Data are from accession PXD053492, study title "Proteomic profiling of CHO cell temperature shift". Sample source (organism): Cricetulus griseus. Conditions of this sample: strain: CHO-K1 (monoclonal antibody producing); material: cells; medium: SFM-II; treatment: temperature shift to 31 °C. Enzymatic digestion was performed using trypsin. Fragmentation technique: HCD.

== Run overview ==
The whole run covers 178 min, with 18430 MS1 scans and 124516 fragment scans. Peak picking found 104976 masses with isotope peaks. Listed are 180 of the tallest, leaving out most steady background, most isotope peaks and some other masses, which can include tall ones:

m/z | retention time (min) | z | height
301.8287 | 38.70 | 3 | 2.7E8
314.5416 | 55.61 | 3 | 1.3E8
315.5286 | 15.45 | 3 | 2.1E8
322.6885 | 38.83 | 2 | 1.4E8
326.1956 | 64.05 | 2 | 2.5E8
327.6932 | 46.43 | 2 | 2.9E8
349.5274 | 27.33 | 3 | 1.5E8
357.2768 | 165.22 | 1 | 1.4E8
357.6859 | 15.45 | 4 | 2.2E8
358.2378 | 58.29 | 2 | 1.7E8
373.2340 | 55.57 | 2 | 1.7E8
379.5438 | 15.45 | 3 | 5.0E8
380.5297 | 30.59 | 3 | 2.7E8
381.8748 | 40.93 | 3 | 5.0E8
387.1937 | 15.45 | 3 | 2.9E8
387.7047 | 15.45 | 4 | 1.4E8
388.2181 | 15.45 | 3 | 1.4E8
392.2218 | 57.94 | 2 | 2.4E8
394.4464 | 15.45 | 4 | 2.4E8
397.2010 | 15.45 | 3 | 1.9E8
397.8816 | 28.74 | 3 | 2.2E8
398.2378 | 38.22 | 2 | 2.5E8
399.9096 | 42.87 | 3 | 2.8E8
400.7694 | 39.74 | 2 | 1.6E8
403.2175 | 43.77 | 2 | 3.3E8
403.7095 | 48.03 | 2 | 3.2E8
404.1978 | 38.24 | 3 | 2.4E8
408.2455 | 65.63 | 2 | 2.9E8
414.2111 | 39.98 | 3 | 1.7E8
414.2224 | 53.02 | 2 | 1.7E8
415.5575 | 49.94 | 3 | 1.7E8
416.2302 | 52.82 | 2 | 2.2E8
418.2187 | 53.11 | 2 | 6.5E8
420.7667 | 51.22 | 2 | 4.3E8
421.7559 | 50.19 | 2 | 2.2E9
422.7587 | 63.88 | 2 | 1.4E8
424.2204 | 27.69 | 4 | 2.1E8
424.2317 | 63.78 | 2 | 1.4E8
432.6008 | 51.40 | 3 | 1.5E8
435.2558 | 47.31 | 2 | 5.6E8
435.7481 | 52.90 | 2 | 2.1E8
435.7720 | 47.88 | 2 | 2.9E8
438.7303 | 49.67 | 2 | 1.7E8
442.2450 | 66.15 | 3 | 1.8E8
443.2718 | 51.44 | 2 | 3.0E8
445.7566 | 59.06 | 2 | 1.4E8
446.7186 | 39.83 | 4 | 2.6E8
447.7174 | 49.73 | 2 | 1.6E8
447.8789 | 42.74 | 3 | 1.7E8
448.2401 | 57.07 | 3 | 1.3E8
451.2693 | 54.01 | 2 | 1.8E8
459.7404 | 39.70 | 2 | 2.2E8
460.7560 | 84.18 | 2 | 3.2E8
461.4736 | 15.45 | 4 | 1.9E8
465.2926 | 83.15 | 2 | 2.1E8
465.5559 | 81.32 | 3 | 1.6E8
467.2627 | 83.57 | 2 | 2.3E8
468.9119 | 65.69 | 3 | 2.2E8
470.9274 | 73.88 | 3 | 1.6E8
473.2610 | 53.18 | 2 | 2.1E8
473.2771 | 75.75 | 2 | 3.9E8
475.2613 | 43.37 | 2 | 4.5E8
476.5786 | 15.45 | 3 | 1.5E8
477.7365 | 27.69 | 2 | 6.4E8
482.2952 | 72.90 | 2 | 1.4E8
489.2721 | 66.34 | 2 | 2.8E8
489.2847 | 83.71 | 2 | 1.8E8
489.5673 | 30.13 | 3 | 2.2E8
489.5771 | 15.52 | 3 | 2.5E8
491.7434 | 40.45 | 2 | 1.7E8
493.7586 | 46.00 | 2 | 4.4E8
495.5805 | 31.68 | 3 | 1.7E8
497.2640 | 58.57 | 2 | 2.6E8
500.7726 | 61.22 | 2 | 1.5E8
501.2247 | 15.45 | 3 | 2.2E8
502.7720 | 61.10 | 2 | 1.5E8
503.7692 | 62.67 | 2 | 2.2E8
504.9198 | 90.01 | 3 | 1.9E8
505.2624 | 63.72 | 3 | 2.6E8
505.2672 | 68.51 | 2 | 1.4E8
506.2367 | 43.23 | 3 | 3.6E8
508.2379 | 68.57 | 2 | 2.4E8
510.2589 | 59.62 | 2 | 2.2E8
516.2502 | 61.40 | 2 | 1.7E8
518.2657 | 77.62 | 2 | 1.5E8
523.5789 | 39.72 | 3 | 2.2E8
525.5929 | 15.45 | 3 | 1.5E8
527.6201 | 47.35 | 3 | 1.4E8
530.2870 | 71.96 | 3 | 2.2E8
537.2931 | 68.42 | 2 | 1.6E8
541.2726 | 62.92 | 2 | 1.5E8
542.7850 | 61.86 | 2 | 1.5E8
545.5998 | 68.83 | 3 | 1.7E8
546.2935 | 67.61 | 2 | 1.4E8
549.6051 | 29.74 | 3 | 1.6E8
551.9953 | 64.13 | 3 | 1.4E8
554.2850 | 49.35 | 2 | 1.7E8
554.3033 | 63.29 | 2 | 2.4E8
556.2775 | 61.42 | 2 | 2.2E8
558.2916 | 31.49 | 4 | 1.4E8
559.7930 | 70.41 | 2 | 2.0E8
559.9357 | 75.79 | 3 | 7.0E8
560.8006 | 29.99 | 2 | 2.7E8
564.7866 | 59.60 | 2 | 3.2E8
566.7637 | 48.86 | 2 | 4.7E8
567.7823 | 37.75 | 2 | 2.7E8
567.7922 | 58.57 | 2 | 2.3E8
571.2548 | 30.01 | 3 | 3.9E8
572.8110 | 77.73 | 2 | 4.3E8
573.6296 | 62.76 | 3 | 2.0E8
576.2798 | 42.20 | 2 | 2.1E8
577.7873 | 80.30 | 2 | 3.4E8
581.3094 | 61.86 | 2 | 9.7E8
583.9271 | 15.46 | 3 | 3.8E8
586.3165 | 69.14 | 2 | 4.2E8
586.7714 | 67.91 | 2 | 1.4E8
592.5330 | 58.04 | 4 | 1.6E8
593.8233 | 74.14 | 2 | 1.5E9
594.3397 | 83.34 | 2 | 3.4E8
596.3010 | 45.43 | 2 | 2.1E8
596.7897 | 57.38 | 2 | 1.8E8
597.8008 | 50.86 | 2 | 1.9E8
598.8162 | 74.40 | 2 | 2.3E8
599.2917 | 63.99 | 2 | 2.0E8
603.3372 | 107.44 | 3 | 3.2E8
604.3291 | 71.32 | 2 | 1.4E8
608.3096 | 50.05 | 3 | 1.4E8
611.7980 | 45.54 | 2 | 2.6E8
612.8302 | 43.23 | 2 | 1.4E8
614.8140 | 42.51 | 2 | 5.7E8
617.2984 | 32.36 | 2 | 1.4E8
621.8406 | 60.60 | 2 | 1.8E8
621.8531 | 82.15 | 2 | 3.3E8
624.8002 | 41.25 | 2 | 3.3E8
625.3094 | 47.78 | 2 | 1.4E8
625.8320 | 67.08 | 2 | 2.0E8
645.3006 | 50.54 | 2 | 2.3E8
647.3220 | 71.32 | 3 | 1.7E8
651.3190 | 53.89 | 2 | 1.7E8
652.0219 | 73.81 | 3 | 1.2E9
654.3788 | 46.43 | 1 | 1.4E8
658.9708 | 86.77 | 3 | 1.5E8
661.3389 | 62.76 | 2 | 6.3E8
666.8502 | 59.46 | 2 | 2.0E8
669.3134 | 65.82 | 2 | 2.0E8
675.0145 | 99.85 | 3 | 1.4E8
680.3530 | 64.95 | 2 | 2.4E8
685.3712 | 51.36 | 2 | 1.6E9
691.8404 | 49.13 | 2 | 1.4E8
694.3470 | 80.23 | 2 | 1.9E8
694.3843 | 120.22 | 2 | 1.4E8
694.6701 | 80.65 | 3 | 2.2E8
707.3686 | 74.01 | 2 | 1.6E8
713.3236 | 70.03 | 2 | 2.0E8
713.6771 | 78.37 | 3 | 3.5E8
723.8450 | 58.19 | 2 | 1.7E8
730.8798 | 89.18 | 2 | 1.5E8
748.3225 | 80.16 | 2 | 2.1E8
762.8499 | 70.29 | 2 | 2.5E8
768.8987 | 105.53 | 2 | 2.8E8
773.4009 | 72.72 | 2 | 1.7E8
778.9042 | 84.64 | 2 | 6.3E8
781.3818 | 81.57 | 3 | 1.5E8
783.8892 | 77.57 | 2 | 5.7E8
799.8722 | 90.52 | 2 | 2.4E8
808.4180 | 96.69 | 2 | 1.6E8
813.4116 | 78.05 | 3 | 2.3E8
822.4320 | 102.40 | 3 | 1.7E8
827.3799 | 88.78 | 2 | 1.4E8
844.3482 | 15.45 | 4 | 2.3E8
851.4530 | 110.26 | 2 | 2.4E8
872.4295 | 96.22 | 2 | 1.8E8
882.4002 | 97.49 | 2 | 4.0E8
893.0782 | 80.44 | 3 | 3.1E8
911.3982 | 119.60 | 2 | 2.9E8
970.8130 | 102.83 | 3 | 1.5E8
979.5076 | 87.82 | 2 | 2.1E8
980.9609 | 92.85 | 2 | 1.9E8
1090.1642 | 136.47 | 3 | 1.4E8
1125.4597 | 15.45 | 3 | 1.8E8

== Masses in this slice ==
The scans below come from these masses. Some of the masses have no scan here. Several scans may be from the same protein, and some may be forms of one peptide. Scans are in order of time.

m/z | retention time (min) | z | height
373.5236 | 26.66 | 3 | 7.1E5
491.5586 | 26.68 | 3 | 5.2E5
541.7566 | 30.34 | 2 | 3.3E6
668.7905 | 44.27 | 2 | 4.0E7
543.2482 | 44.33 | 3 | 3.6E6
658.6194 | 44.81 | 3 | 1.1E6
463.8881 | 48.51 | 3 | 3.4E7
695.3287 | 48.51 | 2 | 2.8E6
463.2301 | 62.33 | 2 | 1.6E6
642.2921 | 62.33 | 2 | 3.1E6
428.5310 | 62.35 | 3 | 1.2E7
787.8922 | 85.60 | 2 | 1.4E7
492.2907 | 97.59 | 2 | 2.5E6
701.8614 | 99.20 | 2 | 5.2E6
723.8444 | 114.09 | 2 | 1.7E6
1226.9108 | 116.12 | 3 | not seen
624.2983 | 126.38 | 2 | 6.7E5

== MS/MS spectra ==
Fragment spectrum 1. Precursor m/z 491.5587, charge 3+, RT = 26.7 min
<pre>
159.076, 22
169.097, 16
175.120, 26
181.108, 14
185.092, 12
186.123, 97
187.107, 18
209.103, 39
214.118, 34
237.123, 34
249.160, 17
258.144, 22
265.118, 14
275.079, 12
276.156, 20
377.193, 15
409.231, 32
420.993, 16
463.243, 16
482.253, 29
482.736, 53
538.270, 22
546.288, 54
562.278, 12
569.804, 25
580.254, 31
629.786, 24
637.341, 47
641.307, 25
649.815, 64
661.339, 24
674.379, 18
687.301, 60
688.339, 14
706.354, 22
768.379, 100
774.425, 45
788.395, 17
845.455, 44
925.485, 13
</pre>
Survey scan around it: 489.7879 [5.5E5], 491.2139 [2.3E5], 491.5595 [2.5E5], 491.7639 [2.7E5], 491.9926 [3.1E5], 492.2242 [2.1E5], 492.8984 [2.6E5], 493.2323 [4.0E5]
Annotated peaks: 276.156 -> y2; 580.254 -> y9++; 629.786 -> y10++; 687.301 -> y11++; 258.144 -> y2-H2O; 187.107 -> a2
Assignment: VDVC(cam)HDVEKDEK
Est. probability: 0.75
Runners-up: none

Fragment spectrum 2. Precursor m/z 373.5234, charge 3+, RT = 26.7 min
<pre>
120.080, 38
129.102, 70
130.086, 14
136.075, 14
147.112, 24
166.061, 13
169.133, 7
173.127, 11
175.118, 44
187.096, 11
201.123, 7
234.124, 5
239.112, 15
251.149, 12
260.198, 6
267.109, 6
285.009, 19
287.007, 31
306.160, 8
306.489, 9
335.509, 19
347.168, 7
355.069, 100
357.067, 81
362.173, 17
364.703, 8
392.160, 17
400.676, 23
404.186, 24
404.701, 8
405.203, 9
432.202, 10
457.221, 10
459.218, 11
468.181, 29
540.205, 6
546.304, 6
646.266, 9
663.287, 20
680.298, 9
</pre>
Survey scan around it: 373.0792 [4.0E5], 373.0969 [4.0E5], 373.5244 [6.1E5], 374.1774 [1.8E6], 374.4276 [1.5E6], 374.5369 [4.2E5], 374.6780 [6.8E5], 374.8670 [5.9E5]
Annotated peaks: 175.118 -> y1; 347.168 -> y3; 404.186 -> y4; 680.298 -> y6; 404.701 -> y7++; 335.509 -> y9+++; 120.080 -> imm(F)
Assignment: NPVKFEGGDR
Est. probability: 0.99
Runners-up: none

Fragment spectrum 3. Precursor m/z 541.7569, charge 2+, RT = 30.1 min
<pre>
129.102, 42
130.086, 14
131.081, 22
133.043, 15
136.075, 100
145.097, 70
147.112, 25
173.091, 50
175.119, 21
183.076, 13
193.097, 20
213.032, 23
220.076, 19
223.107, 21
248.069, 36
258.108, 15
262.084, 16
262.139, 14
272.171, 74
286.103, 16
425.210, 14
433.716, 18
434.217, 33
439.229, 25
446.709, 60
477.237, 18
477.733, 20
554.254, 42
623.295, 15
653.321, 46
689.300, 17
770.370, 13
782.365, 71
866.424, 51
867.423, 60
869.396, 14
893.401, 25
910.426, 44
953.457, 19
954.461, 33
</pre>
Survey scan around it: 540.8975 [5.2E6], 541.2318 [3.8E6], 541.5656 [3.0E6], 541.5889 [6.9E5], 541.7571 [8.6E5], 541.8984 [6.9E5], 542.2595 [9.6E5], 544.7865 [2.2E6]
Annotated peaks: 175.119 -> y1; 439.229 -> y3; 554.254 -> y4; 653.321 -> y5; 782.365 -> y6; 910.426 -> y7; 173.091 -> b2; 893.401 -> y7-NH3; 446.709 -> y7-H2O++; 145.097 -> a2; 258.108 -> internal-QE; 136.075 -> imm(Y)
Assignment: TAQEVDTYR
Est. probability: 0.99
Runners-up: none

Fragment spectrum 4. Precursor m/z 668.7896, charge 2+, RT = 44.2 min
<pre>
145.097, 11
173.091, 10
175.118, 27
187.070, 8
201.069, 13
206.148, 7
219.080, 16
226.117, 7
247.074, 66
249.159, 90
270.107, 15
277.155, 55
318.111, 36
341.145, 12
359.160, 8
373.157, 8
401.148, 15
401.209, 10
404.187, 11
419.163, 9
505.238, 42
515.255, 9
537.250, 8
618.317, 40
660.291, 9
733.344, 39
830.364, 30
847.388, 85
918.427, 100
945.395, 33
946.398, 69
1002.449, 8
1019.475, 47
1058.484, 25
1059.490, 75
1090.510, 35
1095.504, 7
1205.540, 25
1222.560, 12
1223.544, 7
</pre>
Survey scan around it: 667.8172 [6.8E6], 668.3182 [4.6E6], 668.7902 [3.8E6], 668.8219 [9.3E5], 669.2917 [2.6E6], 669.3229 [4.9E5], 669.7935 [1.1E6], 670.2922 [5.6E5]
Annotated peaks: 175.118 -> y1; 404.187 -> y3; 505.238 -> y4; 618.317 -> y5; 733.344 -> y6; 847.388 -> y7; 918.427 -> y8; 1019.475 -> y9; 1090.510 -> y10; 1205.540 -> y11; 247.074 -> b2; 318.111 -> b3; 419.163 -> b4; 830.364 -> y7-NH3; 1002.449 -> y9-NH3; 537.250 -> y10-NH3++; 401.148 -> b4-H2O; 219.080 -> a2; 145.097 -> internal-AT-CO; 173.091 -> internal-AT; 187.070 -> internal-DA
Assignment: MDATANDITNDR
Est. probability: 0.99
Runners-up: none

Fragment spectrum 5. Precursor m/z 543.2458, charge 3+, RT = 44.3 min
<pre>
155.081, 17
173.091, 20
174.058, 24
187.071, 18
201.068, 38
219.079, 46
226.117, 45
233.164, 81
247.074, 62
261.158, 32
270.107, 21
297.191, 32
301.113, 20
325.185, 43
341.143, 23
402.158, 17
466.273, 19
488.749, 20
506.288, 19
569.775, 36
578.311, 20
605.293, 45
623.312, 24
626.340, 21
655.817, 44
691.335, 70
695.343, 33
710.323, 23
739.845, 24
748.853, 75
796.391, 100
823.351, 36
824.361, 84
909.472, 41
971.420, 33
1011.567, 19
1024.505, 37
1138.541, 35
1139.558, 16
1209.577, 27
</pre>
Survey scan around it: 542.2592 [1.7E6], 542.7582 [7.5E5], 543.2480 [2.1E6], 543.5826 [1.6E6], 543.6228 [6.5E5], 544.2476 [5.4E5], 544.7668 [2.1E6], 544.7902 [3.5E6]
Compared with scan 4, the neutral mass is about 291.15 Da heavier. Recurring here: that scan's b2. Shifted by that mass: scan 4's y1 to 466.273 (y3 here), y3 to 695.343 (y5 here), y4 to 796.391 (y6 here), y5 to 909.472 (y7 here), y6 to 1024.505 (y8 here).
Annotated peaks: 466.273 -> y3; 695.343 -> y5; 796.391 -> y6; 909.472 -> y7; 1024.505 -> y8; 1138.541 -> y9; 569.775 -> y9++; 1209.577 -> y10; 605.293 -> y10++; 655.817 -> y11++; 691.335 -> y12++; 748.853 -> y13++; 247.074 -> b2; 739.845 -> y13-H2O++; 219.079 -> a2; 155.081 -> internal-AT-H2O; 173.091 -> internal-AT; 187.071 -> internal-DA; 301.113 -> internal-AND; 402.158 -> internal-TAND
Assignment: MDATANDITNDRYK
Est. probability: 0.99
Runners-up: none

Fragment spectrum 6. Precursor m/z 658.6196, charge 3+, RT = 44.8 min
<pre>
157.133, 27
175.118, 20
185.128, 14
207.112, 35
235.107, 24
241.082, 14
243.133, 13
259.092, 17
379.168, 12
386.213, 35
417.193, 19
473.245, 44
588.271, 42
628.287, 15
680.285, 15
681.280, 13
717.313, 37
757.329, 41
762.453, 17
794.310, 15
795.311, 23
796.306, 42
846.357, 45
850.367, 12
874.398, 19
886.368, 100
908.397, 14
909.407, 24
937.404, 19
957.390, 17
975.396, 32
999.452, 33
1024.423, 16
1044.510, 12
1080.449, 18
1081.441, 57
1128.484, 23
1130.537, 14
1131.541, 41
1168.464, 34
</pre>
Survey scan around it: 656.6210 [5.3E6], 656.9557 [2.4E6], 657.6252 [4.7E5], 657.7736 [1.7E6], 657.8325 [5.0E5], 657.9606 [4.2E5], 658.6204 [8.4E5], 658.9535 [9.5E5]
Annotated peaks: 175.118 -> y1; 386.213 -> y4; 473.245 -> y5; 588.271 -> y6; 717.313 -> y7; 846.357 -> y8; 975.396 -> y9; 417.193 -> b3; 628.287 -> b5; 757.329 -> b6; 379.168 -> b6++; 886.368 -> b7; 999.452 -> b8; 1128.484 -> b9; 957.390 -> y9-H2O; 241.082 -> internal-EE-H2O; 243.133 -> internal-EL; 259.092 -> internal-EE
Assignment: RMEPNEELEEEDSPGGR
Est. probability: 0.99
Runners-up: none

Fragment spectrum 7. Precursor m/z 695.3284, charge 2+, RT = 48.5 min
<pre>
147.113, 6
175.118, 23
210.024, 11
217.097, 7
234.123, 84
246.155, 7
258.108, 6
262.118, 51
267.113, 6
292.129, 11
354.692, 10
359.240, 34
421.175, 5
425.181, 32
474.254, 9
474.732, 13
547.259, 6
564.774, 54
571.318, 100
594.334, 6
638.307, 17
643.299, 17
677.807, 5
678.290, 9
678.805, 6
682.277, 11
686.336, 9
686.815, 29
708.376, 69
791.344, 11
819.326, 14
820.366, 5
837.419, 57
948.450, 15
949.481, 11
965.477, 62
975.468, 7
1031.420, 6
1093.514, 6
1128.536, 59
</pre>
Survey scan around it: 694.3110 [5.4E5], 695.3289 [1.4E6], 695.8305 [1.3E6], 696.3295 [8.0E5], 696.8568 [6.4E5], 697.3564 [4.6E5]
Annotated peaks: 175.118 -> y1; 246.155 -> y2; 359.240 -> y3; 571.318 -> y5; 708.376 -> y6; 354.692 -> y6++; 837.419 -> y7; 965.477 -> y8; 1128.536 -> y9; 564.774 -> y9++; 638.307 -> y10++; 262.118 -> b2; 425.181 -> b3; 682.277 -> b5; 1031.420 -> b8; 948.450 -> y8-NH3; 474.732 -> y8-NH3++; 234.123 -> a2; 686.815 -> prec-NH3++; 258.108 -> internal-QE; 292.129 -> internal-YQ
Assignment: NFYQEHPDLAR
Est. probability: 0.99
Runners-up: none

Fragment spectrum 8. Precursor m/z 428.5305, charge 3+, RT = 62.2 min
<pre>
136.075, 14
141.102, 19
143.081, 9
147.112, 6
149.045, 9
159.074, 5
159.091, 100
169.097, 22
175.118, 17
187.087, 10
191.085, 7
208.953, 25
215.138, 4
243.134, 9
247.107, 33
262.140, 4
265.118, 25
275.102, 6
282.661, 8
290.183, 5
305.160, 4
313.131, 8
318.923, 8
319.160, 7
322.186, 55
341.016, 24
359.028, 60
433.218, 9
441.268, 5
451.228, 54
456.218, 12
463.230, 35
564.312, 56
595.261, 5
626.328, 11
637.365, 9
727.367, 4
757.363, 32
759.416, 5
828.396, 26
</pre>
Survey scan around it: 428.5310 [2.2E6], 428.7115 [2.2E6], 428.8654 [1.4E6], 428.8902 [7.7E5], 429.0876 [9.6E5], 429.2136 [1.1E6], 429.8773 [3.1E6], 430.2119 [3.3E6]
Annotated peaks: 147.112 -> y1; 262.140 -> y2; 319.160 -> y3; 456.218 -> y4; 626.328 -> y6; 757.363 -> y7; 828.396 -> y8; 463.230 -> y9++; 159.091 -> imm(W)
Assignment: DGWPAMGIHGDK
Est. probability: 0.99
Runners-up: none

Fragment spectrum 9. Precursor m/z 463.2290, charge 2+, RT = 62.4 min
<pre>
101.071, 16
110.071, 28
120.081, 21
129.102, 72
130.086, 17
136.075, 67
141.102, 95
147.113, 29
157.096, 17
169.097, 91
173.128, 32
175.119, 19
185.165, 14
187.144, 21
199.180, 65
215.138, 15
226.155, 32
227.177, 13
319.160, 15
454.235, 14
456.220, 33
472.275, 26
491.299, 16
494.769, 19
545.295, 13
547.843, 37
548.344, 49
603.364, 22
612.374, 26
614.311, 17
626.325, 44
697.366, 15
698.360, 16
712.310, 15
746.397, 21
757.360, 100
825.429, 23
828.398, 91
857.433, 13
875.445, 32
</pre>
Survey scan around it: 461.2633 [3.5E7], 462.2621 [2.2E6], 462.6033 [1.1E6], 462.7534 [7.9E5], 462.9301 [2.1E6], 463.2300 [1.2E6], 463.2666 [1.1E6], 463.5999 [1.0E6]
Compared with scan 8, the neutral mass is about 358.13 Da lighter. The two peak together, so the shorter may have broken off the longer in the ion source. Recurring here: scan 8's y1, y3, y4, y6, y7 and y8.
Annotated peaks: 147.113 -> y1; 319.160 -> y3; 456.220 -> y4; 626.325 -> y6; 757.360 -> y7; 828.398 -> y8; 169.097 -> b2; 129.102 -> y1-H2O; 130.086 -> y1-NH3; 141.102 -> a2; 110.071 -> imm(H)
Assignment: PAMGIHGDK
Est. probability: 0.99
Runners-up: none

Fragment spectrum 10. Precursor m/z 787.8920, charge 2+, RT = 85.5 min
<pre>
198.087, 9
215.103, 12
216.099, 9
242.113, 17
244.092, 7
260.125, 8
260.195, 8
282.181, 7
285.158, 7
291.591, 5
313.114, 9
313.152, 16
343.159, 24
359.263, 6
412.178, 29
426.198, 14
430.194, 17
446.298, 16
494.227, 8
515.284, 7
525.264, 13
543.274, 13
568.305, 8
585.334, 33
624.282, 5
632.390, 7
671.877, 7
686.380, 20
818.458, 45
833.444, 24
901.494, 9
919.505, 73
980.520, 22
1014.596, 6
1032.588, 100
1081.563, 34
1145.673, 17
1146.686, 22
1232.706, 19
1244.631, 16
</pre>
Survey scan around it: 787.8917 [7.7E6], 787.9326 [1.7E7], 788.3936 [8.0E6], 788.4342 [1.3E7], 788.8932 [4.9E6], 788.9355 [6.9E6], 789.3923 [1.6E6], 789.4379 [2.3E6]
Annotated peaks: 260.195 -> y2; 585.334 -> y5; 686.380 -> y6; 833.444 -> y7; 980.520 -> y8; 1081.563 -> y9; 1244.631 -> y10; 260.125 -> b3; 494.227 -> b5; 568.305 -> y5-NH3; 242.113 -> b3-H2O; 313.152 -> b4-H2O
Assignment: TGTAYTFFTPNNIK
Est. probability: 0.99
Runners-up: none
Probably co-isolated: VDQSILTGESVSVIK, 2+, precursor 787.93. Ions: 215.103 -> b2; 343.159 -> b3; 359.263 -> y3; 430.194 -> b4; 446.298 -> y4; 543.274 -> b5; 818.458 -> y8; 919.505 -> y9; 1032.588 -> y10; 1145.673 -> y11; 1232.706 -> y12

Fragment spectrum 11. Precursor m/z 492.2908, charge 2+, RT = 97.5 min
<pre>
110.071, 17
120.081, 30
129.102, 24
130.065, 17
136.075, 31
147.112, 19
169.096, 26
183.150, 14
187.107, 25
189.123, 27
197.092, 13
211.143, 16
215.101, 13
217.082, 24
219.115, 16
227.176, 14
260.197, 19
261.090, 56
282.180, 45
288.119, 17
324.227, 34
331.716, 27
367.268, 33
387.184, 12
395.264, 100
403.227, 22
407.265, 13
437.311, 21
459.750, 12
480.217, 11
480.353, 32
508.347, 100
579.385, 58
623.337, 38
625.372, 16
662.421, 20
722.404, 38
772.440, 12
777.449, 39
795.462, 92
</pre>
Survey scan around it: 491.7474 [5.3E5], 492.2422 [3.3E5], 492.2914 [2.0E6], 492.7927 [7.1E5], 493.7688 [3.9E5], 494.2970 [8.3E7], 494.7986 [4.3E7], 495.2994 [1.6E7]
Annotated peaks: 189.123 -> y2; 169.096 -> b2; 282.180 -> b3; 395.264 -> b4; 508.347 -> b5; 579.385 -> b6; 795.462 -> b8; 387.184 -> y4-H2O; 662.421 -> b7-H2O; 777.449 -> b8-H2O; 367.268 -> a4; 480.353 -> a5; 183.150 -> internal-PI-CO; 187.107 -> internal-DV-CO; 211.143 -> internal-PI; 215.101 -> internal-DV; 217.082 -> internal-TD; 227.176 -> internal-IL; 288.119 -> internal-ATD; 324.227 -> internal-PIL; 437.311 -> internal-PILI
Assignment: APILIATDVA
Est. probability: 0.99
Runners-up: none

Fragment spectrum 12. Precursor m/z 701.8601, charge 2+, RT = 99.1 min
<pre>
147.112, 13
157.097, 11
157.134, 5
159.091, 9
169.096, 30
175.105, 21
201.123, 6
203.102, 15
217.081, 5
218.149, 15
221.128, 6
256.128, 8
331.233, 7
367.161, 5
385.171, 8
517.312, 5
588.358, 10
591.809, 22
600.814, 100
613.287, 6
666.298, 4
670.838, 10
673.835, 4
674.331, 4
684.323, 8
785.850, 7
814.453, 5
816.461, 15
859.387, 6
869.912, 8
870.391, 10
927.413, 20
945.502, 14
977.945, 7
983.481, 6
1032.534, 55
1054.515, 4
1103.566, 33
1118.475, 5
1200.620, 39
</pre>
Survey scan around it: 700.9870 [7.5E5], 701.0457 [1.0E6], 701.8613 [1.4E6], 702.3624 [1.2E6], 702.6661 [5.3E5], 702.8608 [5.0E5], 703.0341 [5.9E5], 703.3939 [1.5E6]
Annotated peaks: 147.112 -> y1; 218.149 -> y2; 331.233 -> y3; 517.312 -> y4; 816.461 -> y7; 945.502 -> y8; 1032.534 -> y9; 1103.566 -> y10; 1200.620 -> y11; 600.814 -> y11++; 203.102 -> b2; 201.123 -> y2-NH3; 591.809 -> y11-H2O++; 175.105 -> a2; 169.096 -> internal-PA; 217.081 -> internal-SE; 256.128 -> internal-PAS; 385.171 -> internal-PASE; 159.091 -> imm(W)
Assignment: TTPASELDAWLAK
Est. probability: 0.99
Runners-up: none

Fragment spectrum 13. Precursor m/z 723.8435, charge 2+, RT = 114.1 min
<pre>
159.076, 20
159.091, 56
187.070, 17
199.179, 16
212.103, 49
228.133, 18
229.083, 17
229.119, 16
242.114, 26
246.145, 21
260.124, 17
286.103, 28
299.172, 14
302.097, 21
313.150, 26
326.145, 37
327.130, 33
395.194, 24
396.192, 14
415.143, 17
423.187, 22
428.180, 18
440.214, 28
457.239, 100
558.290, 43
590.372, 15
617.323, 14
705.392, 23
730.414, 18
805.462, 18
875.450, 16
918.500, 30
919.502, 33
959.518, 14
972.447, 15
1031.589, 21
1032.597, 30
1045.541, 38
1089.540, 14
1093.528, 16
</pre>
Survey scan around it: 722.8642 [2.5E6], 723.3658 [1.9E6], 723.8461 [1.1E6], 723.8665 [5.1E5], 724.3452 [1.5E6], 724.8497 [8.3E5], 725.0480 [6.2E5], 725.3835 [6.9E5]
Relative to scan 10, the neutral mass is about 128.10 Da lighter. The peaks in common include scan 10's b3. Moved by the same mass: scan 10's y5 to 457.239 (y4 here), y6 to 558.290 (y5 here).
Annotated peaks: 246.145 -> y2; 457.239 -> y4; 558.290 -> y5; 159.076 -> b2; 260.124 -> b3; 228.133 -> y2-H2O; 229.119 -> y2-NH3; 440.214 -> y4-NH3; 242.114 -> b3-H2O; 313.150 -> b4-H2O; 972.447 -> b9-H2O; 326.145 -> internal-PNN; 396.192 -> internal-TFF
Assignment: TGTAYTFFTPNNI
Est. probability: 0.90
Runners-up: none

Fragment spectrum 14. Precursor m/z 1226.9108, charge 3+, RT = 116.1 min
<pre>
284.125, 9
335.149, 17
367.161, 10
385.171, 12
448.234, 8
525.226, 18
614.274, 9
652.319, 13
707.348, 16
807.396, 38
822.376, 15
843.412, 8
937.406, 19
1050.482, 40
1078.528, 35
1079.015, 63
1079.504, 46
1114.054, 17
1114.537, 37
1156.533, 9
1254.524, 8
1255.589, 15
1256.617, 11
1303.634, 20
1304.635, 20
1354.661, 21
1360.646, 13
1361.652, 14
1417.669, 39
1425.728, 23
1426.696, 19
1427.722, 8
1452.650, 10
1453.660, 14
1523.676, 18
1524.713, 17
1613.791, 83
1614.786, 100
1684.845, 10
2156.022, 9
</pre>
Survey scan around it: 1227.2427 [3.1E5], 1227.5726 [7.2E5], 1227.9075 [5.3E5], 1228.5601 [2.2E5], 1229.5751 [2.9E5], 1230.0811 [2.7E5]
Annotated peaks: 335.149 -> y2; 448.234 -> y3; 707.348 -> y6; 822.376 -> y7; 937.406 -> y8; 1050.482 -> y9; 1303.634 -> y12; 652.319 -> y12++; 1360.646 -> y13; 1417.669 -> y14; 1613.791 -> y16; 807.396 -> y16++; 1684.845 -> y17; 2156.022 -> y22; 1078.528 -> y22++; 1114.054 -> y23++; 1254.524 -> b13; 1452.650 -> b15; 1523.676 -> b16; 1156.533 -> b13-H3PO4; 1354.661 -> b15-H3PO4; 1425.728 -> b16-H3PO4; 284.125 -> internal-PEG; 385.171 -> internal-PEGT; 1304.635 -> y12 13C; 1361.652 -> y13 13C; 1453.660 -> b15 13C; 1614.786 -> y16 13C
Assignment: LAS(ph)PSGSTSSGLEVVAPEGTSAPVGGPGVLDDSATIC(cam)R
Est. probability: 0.35
Runners-up: LASPS(ph)GSTSSGLEVVAPEGTSAPVGGPGVLDDSATIC(cam)R (prob. 0.10); LASPSGS(ph)TSSGLEVVAPEGTSAPVGGPGVLDDSATIC(cam)R (prob. 0.10); LASPSGSTS(ph)SGLEVVAPEGTSAPVGGPGVLDDSATIC(cam)R (prob. 0.10)
The fragments leave the site open.

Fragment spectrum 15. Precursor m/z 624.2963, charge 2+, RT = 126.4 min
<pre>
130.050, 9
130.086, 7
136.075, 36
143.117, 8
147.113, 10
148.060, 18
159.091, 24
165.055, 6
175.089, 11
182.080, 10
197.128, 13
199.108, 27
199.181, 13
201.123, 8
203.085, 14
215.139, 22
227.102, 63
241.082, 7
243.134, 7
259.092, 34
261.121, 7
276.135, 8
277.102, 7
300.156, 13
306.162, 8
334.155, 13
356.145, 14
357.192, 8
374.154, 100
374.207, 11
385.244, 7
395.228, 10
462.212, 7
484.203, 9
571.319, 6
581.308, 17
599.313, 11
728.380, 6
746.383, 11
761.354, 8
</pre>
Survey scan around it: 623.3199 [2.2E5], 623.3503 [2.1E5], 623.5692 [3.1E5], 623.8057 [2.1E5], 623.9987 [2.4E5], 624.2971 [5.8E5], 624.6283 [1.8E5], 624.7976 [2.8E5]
Annotated peaks: 148.060 -> y1; 277.102 -> y2; 374.154 -> y3; 243.134 -> b2; 300.156 -> b3; 599.313 -> b5; 746.383 -> b6; 130.050 -> y1-H2O; 259.092 -> y2-H2O; 356.145 -> y3-H2O; 484.203 -> y4-H2O; 395.228 -> b4-H2O; 581.308 -> b5-H2O; 728.380 -> b6-H2O; 215.139 -> a2; 571.319 -> a5; 199.108 -> internal-PE-CO; 227.102 -> internal-PE; 276.135 -> internal-FQ; 306.162 -> internal-WF-CO; 334.155 -> internal-WF; 357.192 -> internal-GLW; 462.212 -> internal-WFQ; 159.091 -> imm(W)
Assignment: EIGLWFQPEE
Est. probability: 0.99
Runners-up: none

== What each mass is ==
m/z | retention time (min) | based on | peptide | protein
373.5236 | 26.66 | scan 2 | NPVKFEGGDR | Protein disulfide-isomerase (A0A061HWS2)
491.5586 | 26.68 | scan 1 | VDVC(cam)HDVEKDEK (uncertain) | Ddx5, if the peptide is right
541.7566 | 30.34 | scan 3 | TAQEVDTYR | Ddx5
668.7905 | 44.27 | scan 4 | MDATANDITNDR | Protein disulfide-isomerase (A0A061HWS2)
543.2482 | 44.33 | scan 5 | MDATANDITNDRYK | Protein disulfide-isomerase (A0A061HWS2)
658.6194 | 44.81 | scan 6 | RMEPNEELEEEDSPGGR | CUNH11orf68
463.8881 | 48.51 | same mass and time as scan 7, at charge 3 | NFYQEHPDLAR | Ddx5
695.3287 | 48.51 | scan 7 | NFYQEHPDLAR | Ddx5
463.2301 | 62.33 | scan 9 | PAMGIHGDK | Ddx5
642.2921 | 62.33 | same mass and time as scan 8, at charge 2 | DGWPAMGIHGDK | Ddx5
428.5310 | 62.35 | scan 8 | DGWPAMGIHGDK | Ddx5
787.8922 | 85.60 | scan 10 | TGTAYTFFTPNNIK | Ddx5
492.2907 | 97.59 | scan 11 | APILIATDVA | Ddx5
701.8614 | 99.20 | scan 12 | TTPASELDAWLAK | CUNH11orf68
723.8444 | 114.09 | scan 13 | TGTAYTFFTPNNI | Ddx5
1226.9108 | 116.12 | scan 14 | LAS(ph)PSGSTSSGLEVVAPEGTSAPVGGPGVLDDSATIC(cam)R (only a guess) | Trim28, if the peptide is right
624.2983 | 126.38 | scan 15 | EIGLWFQPEE | Nucleoside diphosphate kinase (G3HBD4)

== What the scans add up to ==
- Scans 2, 4 and 5: 3 peptides of Protein disulfide-isomerase (H671_8g19557, A0A061HWS2). These scans cover residues 1308-1321 and 1338-1347 of its 1370 residues.
- Scans 3, 7, 8, 9, 10, 11 and 13: 7 peptides of Probable ATP-dependent RNA helicase DDX5 (Ddx5, G3HCT4). These scans cover residues 57-67, 69-77, 364-375, 392-401 and 438-451 of its 615 residues. Scan 1 may belong here too.
- Scans 6 and 12: 2 peptides of UPF0696 protein C11orf68 homolog (CUNH11orf68, A0A3L7HYL3). These scans cover residues 41-57 and 85-97 of its 292 residues.